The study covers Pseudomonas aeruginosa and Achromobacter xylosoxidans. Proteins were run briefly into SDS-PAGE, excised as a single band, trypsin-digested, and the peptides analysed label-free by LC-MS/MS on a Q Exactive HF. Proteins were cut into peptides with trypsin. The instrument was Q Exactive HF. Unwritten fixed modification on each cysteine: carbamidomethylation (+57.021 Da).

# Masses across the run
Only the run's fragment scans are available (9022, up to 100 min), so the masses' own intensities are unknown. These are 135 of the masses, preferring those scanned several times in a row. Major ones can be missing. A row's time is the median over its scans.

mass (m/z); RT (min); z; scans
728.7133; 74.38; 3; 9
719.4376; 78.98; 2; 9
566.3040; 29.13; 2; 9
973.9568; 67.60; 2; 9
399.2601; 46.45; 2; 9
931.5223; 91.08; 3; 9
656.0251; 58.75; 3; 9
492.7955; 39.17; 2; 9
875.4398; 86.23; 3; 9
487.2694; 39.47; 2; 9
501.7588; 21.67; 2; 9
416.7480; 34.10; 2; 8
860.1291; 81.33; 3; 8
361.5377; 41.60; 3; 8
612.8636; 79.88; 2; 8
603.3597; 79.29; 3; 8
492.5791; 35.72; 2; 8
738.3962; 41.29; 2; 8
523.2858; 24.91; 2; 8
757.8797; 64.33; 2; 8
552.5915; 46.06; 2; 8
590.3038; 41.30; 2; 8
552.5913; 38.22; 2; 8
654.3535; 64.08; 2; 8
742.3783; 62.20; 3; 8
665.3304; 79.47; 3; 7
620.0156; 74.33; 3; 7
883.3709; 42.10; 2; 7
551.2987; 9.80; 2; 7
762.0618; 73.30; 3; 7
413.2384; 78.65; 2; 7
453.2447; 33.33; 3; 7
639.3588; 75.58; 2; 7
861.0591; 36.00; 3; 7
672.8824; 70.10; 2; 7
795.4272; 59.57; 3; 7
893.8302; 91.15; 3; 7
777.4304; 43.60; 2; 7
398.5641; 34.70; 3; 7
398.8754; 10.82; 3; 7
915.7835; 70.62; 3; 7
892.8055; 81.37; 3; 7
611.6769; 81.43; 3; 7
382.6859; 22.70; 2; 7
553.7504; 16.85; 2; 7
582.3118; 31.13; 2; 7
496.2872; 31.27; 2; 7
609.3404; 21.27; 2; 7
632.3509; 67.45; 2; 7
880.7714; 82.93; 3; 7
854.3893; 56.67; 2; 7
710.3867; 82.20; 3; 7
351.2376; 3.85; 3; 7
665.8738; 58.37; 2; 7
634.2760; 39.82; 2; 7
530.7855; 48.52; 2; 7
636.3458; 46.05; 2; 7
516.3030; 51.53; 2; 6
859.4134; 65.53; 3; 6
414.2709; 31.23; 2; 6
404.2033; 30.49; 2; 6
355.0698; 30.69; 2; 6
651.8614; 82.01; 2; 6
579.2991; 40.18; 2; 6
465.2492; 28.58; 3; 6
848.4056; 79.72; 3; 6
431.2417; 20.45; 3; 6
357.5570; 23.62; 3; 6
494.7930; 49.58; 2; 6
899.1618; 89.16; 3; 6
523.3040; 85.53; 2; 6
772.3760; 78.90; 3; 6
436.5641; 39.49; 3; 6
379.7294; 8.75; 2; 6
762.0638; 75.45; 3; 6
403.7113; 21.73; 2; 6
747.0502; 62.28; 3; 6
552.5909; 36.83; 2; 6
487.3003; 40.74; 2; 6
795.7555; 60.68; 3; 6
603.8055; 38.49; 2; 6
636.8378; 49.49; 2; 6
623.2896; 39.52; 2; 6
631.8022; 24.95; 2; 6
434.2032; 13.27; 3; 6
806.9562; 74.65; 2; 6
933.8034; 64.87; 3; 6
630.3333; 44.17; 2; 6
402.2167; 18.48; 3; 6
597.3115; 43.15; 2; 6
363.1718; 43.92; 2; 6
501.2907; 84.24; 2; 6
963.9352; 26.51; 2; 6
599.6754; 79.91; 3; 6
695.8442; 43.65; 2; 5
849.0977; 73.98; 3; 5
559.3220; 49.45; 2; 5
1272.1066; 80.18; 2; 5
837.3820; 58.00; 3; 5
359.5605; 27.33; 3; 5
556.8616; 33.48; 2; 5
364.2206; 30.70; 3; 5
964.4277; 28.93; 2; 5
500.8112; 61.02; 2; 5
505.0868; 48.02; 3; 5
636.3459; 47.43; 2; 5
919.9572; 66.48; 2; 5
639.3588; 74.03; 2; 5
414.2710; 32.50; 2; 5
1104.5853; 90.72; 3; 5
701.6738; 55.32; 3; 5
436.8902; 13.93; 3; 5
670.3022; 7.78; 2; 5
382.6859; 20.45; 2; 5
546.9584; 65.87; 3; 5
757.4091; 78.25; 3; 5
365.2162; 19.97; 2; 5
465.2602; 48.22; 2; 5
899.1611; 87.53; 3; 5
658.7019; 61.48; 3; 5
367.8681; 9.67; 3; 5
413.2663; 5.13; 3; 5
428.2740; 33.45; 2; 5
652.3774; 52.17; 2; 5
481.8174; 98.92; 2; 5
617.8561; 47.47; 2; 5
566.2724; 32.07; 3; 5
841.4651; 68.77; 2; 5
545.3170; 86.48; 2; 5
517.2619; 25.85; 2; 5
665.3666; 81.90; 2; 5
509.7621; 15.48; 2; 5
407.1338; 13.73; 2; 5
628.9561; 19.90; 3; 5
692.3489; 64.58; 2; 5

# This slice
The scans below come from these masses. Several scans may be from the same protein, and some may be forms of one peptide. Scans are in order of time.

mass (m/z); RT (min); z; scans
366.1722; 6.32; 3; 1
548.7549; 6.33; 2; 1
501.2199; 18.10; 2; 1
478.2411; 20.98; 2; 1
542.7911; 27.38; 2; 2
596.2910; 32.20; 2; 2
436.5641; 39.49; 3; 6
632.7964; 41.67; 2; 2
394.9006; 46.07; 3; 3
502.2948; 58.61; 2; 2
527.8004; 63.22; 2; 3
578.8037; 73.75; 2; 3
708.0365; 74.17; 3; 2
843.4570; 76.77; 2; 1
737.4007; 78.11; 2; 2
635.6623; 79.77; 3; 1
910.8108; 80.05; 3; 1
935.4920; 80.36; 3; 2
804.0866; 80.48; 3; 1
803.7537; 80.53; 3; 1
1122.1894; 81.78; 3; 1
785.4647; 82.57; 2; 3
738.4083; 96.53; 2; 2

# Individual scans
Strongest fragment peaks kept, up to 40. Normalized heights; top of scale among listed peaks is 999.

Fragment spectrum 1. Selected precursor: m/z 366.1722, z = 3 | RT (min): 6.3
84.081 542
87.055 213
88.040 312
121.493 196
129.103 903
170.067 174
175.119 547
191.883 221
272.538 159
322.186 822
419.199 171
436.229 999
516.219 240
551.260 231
Putative IDs: {"SKENSDNFR": 0.98}
Protein: a variant or close relative of Type IV pilus biogenesis factor PilY1 (pilY1, Q9HVM8, Pseudomonas aeruginosa)
Annotation: {"y_1": 175.119, "y_2": 322.186, "y_3": 436.229, "y_4": 551.260, "y_3-NH3": 419.199, "imm(K-NH3)": 84.081, "imm(N)": 87.055, "imm(D)": 88.040}

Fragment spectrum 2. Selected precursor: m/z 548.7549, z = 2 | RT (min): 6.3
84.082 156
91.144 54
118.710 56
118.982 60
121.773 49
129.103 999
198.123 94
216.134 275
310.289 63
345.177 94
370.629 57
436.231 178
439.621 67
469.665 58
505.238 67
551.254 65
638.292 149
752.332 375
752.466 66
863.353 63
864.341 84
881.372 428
Putative IDs: {"SKENSDNFR": 0.99}
Protein: a variant or close relative of Type IV pilus biogenesis factor PilY1 (pilY1, Q9HVM8, Pseudomonas aeruginosa)
Annotation: {"y_3": 436.231, "y_4": 551.254, "y_5": 638.292, "y_6": 752.332, "y_7": 881.372, "y_8++": 505.238, "b_2": 216.134, "b_3": 345.177, "y_7-NH3": 864.341, "b_2-H2O": 198.123, "imm(K-NH3)": 84.082}

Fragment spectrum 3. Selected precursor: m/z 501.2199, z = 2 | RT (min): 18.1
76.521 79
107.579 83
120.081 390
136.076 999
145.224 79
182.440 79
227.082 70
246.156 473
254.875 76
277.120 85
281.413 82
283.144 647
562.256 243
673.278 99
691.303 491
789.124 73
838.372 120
Putative IDs: {"YFENSDAR": 0.99}
Protein: a variant or close relative of Type IV pilus biogenesis factor PilY1 (pilY1, Q9HVM8, Pseudomonas aeruginosa)
Annotation: {"y_2": 246.156, "y_5": 562.256, "y_6": 691.303, "y_7": 838.372, "y_6-H2O": 673.278, "a_2": 283.144, "internal-FE": 277.120, "imm(F)": 120.081, "imm(Y)": 136.076}

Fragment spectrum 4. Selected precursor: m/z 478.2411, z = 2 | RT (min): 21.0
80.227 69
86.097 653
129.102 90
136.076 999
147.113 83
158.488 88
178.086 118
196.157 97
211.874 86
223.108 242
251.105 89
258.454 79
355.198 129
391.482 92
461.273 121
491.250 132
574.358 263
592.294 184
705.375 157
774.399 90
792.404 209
Putative IDs: {"YSLTTQDK": 0.90}
Protein: Type IV pilus biogenesis factor PilY1 (pilY1, Q9HVM8, Pseudomonas aeruginosa)
Annotation: {"y_1": 147.113, "y_4": 491.250, "y_5": 592.294, "y_6": 705.375, "y_7": 792.404, "b_2": 251.105, "y_1-H2O": 129.102, "y_7-H2O": 774.399, "a_2": 223.108, "imm(L/I)": 86.097, "imm(Y)": 136.076}

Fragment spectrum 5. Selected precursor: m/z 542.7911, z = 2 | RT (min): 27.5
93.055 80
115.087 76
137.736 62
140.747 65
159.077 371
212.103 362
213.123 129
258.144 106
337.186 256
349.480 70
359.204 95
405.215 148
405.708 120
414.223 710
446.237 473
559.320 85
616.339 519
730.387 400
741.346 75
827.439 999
Putative IDs: {"TGVPNGLSSPR": 0.99}
Protein: Type IV pilus biogenesis factor PilY1 (pilY1, Q9HVM8, Pseudomonas aeruginosa)
Annotation: {"y_3": 359.204, "y_4": 446.237, "y_5": 559.320, "y_6": 616.339, "y_7": 730.387, "y_8": 827.439, "y_8++": 414.223, "b_2": 159.077, "b_3": 258.144, "y_8-H2O++": 405.215, "y_8-NH3++": 405.708, "b_4-H2O": 337.186, "internal-PN": 212.103}

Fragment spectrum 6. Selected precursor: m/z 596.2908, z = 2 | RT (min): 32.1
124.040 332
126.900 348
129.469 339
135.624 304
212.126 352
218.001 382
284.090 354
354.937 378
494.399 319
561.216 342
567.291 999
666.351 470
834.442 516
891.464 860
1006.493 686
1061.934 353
Putative IDs: {"ANDGPAVASSFR": 0.90}
Protein: Type IV pilus biogenesis factor PilY1 (pilY1, Q9HVM8, Pseudomonas aeruginosa)
Annotation: {"y_5": 567.291, "y_6": 666.351, "y_8": 834.442, "y_9": 891.464, "y_10": 1006.493, "b_3-NH3": 284.090}

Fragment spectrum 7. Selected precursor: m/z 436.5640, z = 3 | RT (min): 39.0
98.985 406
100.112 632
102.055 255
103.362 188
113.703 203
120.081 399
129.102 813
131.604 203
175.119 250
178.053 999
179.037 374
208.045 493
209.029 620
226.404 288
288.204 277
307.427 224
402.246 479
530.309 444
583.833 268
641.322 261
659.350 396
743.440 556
Putative IDs: not identified

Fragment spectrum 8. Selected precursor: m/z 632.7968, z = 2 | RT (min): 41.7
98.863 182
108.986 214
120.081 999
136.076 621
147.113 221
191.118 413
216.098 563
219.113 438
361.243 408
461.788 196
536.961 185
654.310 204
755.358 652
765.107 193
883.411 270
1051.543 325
Putative IDs: {"FAYQTSFASDK": 0.99}
Protein: Type IV pilus biogenesis factor PilY1 (pilY1, Q9HVM8, Pseudomonas aeruginosa)
Annotation: {"y_1": 147.113, "y_6": 654.310, "y_7": 755.358, "y_8": 883.411, "b_2": 219.113, "a_2": 191.118, "imm(F)": 120.081, "imm(Y)": 136.076}

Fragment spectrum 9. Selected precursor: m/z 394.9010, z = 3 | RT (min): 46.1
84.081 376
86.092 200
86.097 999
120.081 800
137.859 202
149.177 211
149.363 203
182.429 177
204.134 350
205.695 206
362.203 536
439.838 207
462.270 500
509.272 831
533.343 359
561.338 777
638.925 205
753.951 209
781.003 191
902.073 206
Putative IDs: {"KGYIVIFGTGK": 0.99}
Protein: Type IV pilus biogenesis factor PilY1 (pilY1, Q9HVM8, Pseudomonas aeruginosa)
Annotation: {"y_2": 204.134, "y_4": 362.203, "y_5": 509.272, "b_4": 462.270, "b_5": 561.338, "a_5": 533.343, "imm(K-NH3)": 84.081, "imm(L/I)": 86.097, "imm(F)": 120.081}

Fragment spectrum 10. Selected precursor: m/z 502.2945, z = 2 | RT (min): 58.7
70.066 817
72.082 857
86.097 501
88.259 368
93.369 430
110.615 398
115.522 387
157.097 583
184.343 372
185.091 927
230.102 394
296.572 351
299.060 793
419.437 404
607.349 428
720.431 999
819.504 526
Putative IDs: {"SPVLIEAFK": 0.90}
Protein: Alkyl hydroperoxide reductase AhpD (ahpD, A0A0D6GJM9, Alcaligenes xylosoxydans)
Annotation: {"y_5": 607.349, "y_6": 720.431, "y_7": 819.504, "b_2": 185.091, "a_2": 157.097, "imm(P)": 70.066, "imm(V)": 72.082, "imm(L/I)": 86.097}

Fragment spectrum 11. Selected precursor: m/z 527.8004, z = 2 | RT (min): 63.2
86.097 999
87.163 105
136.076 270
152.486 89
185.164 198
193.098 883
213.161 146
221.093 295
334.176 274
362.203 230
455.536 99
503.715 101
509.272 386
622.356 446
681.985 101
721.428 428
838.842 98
Against scan 9, this peptide measures about 128.09 Da lighter. Recurring here: that scan's y_4 and y_5. Shifted by that mass: scan 9's b_4 to 334.176 (b_3 here).
Putative IDs: {"GYIVIFGTGK": 0.99}
Protein: Type IV pilus biogenesis factor PilY1 (pilY1, Q9HVM8, Pseudomonas aeruginosa)
Annotation: {"y_4": 362.203, "y_5": 509.272, "y_6": 622.356, "y_7": 721.428, "b_2": 221.093, "b_3": 334.176, "a_2": 193.098, "internal-IV-CO": 185.164, "internal-IV": 213.161, "imm(L/I)": 86.097, "imm(Y)": 136.076}

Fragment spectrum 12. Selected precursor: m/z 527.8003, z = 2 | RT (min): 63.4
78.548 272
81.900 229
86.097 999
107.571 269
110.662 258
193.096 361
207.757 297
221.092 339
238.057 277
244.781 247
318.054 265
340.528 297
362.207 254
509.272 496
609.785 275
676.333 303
Same precursor as scan 11 and at about the same time. Shared peaks include scan 11's b_2, y_4 and y_5.
Putative IDs: {"GYIVIFGTGK": 0.90}
Protein: Type IV pilus biogenesis factor PilY1 (pilY1, Q9HVM8, Pseudomonas aeruginosa)
Annotation: {"y_4": 362.207, "y_5": 509.272, "b_2": 221.092, "a_2": 193.096, "imm(L/I)": 86.097}

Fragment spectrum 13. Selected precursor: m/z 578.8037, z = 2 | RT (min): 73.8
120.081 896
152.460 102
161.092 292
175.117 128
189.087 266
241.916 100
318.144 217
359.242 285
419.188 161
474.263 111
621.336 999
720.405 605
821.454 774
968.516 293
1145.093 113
Putative IDs: {"TSFTVFDLAR": 0.99}
Protein: Type IV pilus biogenesis factor PilY1 (pilY1, Q9HVM8, Pseudomonas aeruginosa)
Annotation: {"y_1": 175.117, "y_3": 359.242, "y_4": 474.263, "y_5": 621.336, "y_6": 720.405, "y_7": 821.454, "y_8": 968.516, "b_2": 189.087, "b_3-H2O": 318.144, "b_4-H2O": 419.188, "a_2": 161.092, "imm(F)": 120.081}

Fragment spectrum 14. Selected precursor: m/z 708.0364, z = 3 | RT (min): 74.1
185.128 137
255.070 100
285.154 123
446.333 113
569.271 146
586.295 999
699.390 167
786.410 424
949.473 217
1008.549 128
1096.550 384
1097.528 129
Putative IDs: {"ALATQTAANLAFYSLPENAR": 0.90}
Protein: Type IV pilus biogenesis factor PilY1 (pilY1, Q9HVM8, Pseudomonas aeruginosa)
Annotation: {"y_5": 586.295, "y_6": 699.390, "y_7": 786.410, "y_8": 949.473, "y_9": 1096.550, "b_2": 185.128, "y_5-NH3": 569.271, "b_11-H2O": 1008.549}

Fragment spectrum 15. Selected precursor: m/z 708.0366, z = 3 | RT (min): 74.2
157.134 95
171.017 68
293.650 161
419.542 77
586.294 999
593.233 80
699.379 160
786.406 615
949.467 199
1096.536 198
Same precursor as scan 14 and at about the same time. Shared peaks include that scan's y_5, y_6, y_7, y_8 and y_9.
Putative IDs: {"ALATQTAANLAFYSLPENAR": 0.90}
Protein: Type IV pilus biogenesis factor PilY1 (pilY1, Q9HVM8, Pseudomonas aeruginosa)
Annotation: {"y_5": 586.294, "y_5++": 293.650, "y_6": 699.379, "y_7": 786.406, "y_8": 949.467, "y_9": 1096.536, "a_2": 157.134}

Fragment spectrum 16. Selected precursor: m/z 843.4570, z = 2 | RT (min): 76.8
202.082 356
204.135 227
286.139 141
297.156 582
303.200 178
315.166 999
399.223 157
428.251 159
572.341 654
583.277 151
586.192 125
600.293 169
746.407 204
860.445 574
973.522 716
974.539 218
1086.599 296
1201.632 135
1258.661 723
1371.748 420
Putative IDs: {"NSILGDIINSSPATVGK": 0.99}
Protein: Type IV pilus biogenesis factor PilY1 (pilY1, Q9HVM8, Pseudomonas aeruginosa)
Annotation: {"y_2": 204.135, "y_3": 303.200, "y_6": 572.341, "y_8": 746.407, "y_9": 860.445, "y_10": 973.522, "y_11": 1086.599, "y_12": 1201.632, "y_13": 1258.661, "y_14": 1371.748, "b_2": 202.082, "b_3": 315.166, "b_4": 428.251, "b_6": 600.293, "b_3-H2O": 297.156, "b_6-NH3": 583.277, "internal-LGD": 286.139, "internal-ILGD": 399.223}

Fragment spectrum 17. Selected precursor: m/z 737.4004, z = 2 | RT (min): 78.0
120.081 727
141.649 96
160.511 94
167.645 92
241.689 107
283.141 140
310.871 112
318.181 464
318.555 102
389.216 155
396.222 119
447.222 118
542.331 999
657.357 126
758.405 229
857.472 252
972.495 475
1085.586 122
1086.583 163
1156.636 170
Putative IDs: {"GLFALDVTDPANIK": 0.99}
Protein: Type IV pilus biogenesis factor PilY1 (pilY1, Q9HVM8, Pseudomonas aeruginosa)
Annotation: {"y_5": 542.331, "y_6": 657.357, "y_7": 758.405, "y_8": 857.472, "y_9": 972.495, "y_10": 1085.586, "y_11": 1156.636, "b_3": 318.181, "b_4": 389.216, "internal-PAN": 283.141, "internal-PANI": 396.222, "internal-FALD": 447.222, "imm(F)": 120.081, "y_10 isotope": 1086.583}

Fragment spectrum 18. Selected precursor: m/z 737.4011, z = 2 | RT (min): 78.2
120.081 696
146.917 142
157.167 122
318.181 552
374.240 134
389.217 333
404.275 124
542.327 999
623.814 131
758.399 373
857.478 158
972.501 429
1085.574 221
The same precursor as scan 17 and at about the same time. Shared peaks include that scan's b_3, b_4, y_5, y_7, y_8, y_9 and y_10.
Putative IDs: {"GLFALDVTDPANIK": 0.99}
Protein: Type IV pilus biogenesis factor PilY1 (pilY1, Q9HVM8, Pseudomonas aeruginosa)
Annotation: {"y_3": 374.240, "y_5": 542.327, "y_7": 758.399, "y_8": 857.478, "y_9": 972.501, "y_10": 1085.574, "b_3": 318.181, "b_4": 389.217, "imm(F)": 120.081}

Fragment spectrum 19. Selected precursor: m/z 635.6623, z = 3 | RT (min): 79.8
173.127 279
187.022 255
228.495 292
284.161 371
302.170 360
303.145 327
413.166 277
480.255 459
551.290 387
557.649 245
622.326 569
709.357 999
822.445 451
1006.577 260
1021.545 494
Putative IDs: {"STLAPEDAVGAALSAAYAAR": 0.90}
Protein: Alkyl hydroperoxide reductase AhpD (ahpD, A0A0D6GJM9, Alcaligenes xylosoxydans)
Annotation: {"y_4": 480.255, "y_5": 551.290, "y_6": 622.326, "y_7": 709.357, "y_8": 822.445, "y_11": 1021.545, "b_3": 302.170, "b_3-H2O": 284.161, "internal-APED": 413.166}

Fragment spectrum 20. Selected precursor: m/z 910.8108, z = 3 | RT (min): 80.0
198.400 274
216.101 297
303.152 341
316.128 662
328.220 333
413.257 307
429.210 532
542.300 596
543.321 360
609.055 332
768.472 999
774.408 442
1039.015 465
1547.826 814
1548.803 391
Putative IDs: {"LLWEIGVDQEPDLGYSFPKPTVAR": 0.60}
Protein: Type IV pilus biogenesis factor PilY1 (pilY1, Q9HVM8, Pseudomonas aeruginosa), if the peptide is right
Annotation: {"y_5": 543.321, "y_7": 768.472, "y_14": 1547.826, "y_14++": 774.408, "b_3": 413.257, "b_4": 542.300, "internal-WE": 316.128, "internal-LWE": 429.210}

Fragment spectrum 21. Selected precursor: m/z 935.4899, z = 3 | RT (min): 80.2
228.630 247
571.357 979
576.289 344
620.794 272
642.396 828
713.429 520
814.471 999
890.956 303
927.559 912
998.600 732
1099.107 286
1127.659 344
Putative IDs: {"VSFGGQPLYSAVDSAGAAQAITAAPSLVR": 0.90}
Protein: Type IV pilus biogenesis factor PilY1 (pilY1, Q9HVM8, Pseudomonas aeruginosa)
Annotation: {"y_5": 571.357, "y_6": 642.396, "y_7": 713.429, "y_8": 814.471, "y_9": 927.559, "y_10": 998.600, "b_6": 576.289}

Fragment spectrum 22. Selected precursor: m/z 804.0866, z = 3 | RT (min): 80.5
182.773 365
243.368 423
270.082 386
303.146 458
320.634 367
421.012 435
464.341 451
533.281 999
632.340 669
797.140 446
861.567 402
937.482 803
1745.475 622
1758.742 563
Putative IDs: {"KNPDLVLVTDDVYGTFVPNFR picked at isotope +1": 0.55}
Protein: Aspartate 4-decarboxylase (DY367_20070, A0A424W9R1, Alcaligenes xylosoxydans), if the peptide is right
Annotation: {"y_4": 533.281, "y_5": 632.340, "y_8": 937.482}

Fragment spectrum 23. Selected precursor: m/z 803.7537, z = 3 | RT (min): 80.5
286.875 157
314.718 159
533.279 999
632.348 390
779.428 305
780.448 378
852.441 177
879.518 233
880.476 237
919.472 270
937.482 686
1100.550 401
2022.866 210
Putative IDs: {"KNPDLVLVTDDVYGTFVPNFR": 0.90}
Protein: Aspartate 4-decarboxylase (DY367_20070, A0A424W9R1, Alcaligenes xylosoxydans)
Annotation: {"y_4": 533.279, "y_5": 632.348, "y_6": 779.428, "y_7": 880.476, "y_8": 937.482, "y_9": 1100.550, "b_7": 780.448, "b_8": 879.518, "y_8-H2O": 919.472}

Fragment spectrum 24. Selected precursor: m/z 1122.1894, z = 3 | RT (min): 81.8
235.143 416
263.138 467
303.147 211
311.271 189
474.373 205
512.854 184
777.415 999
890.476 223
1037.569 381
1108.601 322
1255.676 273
Putative IDs: {"VYVGANDGM[Oxidation]LHGFDTDGNETFAFIPSAVFEK": 0.60}
Protein: Type IV pilus biogenesis factor PilY1 (pilY1, Q9HVM8, Pseudomonas aeruginosa), if the peptide is right
Annotation: {"y_7": 777.415, "y_9": 1037.569, "y_10": 1108.601, "y_11": 1255.676, "b_2": 263.138, "a_2": 235.143}

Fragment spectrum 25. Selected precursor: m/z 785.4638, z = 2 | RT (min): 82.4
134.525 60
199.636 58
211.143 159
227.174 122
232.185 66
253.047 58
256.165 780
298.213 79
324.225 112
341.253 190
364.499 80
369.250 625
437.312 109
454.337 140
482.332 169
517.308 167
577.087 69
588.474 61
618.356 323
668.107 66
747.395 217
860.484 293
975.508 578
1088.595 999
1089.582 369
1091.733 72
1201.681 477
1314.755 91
Putative IDs: {"AALLIIDLETGAITR": 0.99}
Protein: Type IV pilus biogenesis factor PilY1 (pilY1, Q9HVM8, Pseudomonas aeruginosa)
Annotation: {"y_5": 517.308, "y_6": 618.356, "y_7": 747.395, "y_8": 860.484, "y_9": 975.508, "y_10": 1088.595, "y_11": 1201.681, "y_12": 1314.755, "b_3": 256.165, "b_4": 369.250, "b_5": 482.332, "a_4": 341.253, "a_5": 454.337, "internal-LL": 227.174, "internal-ALL": 298.213}

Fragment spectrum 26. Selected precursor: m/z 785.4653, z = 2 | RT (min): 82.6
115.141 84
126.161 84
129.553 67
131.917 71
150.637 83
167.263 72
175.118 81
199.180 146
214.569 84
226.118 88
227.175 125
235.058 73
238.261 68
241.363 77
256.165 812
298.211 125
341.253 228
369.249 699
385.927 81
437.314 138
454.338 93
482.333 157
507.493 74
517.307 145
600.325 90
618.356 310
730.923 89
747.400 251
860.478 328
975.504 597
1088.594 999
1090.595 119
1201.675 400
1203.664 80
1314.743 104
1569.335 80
The same precursor as scan 25 and at about the same time. Recurring here: that scan's b_5, y_5, y_6, y_7, y_8, y_9, y_10 and y_11.
Putative IDs: {"AALLIIDLETGAITR": 0.99}
Protein: Type IV pilus biogenesis factor PilY1 (pilY1, Q9HVM8, Pseudomonas aeruginosa)
Annotation: {"y_1": 175.118, "y_5": 517.307, "y_6": 618.356, "y_7": 747.400, "y_8": 860.478, "y_9": 975.504, "y_10": 1088.594, "y_11": 1201.675, "b_3": 256.165, "b_4": 369.249, "b_5": 482.333, "a_4": 341.253, "a_5": 454.338, "internal-LL-CO": 199.180, "internal-LL": 227.175, "internal-ALL": 298.211}

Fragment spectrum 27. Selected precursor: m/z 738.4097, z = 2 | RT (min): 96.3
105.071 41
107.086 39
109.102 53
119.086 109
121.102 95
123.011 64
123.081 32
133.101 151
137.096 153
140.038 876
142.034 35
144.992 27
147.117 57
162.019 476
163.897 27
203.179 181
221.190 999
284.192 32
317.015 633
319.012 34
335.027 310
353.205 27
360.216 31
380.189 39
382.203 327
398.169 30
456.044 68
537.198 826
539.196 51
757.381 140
Putative IDs: no confident match

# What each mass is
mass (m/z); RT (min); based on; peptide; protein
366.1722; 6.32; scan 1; SKENSDNFR; a variant or close relative of pilY1
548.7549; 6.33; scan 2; SKENSDNFR; a variant or close relative of pilY1
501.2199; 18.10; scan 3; YFENSDAR; a variant or close relative of pilY1
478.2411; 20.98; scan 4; YSLTTQDK; pilY1
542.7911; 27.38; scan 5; TGVPNGLSSPR; pilY1
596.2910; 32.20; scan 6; ANDGPAVASSFR; pilY1
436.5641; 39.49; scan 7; unlabelled; -
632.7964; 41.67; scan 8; FAYQTSFASDK; pilY1
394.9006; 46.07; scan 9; KGYIVIFGTGK; pilY1
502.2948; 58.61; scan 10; SPVLIEAFK; ahpD
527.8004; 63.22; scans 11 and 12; GYIVIFGTGK; pilY1
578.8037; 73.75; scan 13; TSFTVFDLAR; pilY1
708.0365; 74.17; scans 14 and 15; ALATQTAANLAFYSLPENAR; pilY1
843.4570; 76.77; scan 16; NSILGDIINSSPATVGK; pilY1
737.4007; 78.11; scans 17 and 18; GLFALDVTDPANIK; pilY1
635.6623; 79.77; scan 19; STLAPEDAVGAALSAAYAAR; ahpD
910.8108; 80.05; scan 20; LLWEIGVDQEPDLGYSFPKPTVAR (uncertain); pilY1, if the peptide is right
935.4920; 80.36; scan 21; VSFGGQPLYSAVDSAGAAQAITAAPSLVR; pilY1
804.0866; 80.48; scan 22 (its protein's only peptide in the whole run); KNPDLVLVTDDVYGTFVPNFR picked at isotope +1 (uncertain); Aspartate 4-decarboxylase (A0A424W9R1), if the peptide is right (rests on one peptide)
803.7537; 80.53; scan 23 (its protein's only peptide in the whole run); KNPDLVLVTDDVYGTFVPNFR; Aspartate 4-decarboxylase (A0A424W9R1) (rests on one peptide)
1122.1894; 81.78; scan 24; VYVGANDGM[Oxidation]LHGFDTDGNETFAFIPSAVFEK (uncertain); pilY1, if the peptide is right
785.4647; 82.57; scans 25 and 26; AALLIIDLETGAITR; pilY1
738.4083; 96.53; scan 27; unlabelled; -

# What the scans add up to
- Scans 1, 2, 3, 4, 5, 6, 8, 9, 11, 12, 13, 14, 15, 16, 17, 18, 21, 25 and 26: 14 peptides of Type IV pilus biogenesis factor PilY1 (pilY1, Q9HVM8, Pseudomonas aeruginosa) or of its close relatives. Scans 20 and 24 may belong here too.
- Scans 10 and 19: 2 peptides of Alkyl hydroperoxide reductase AhpD (ahpD, A0A0D6GJM9, Alcaligenes xylosoxydans). These scans cover residues 29-57 of its 172 residues.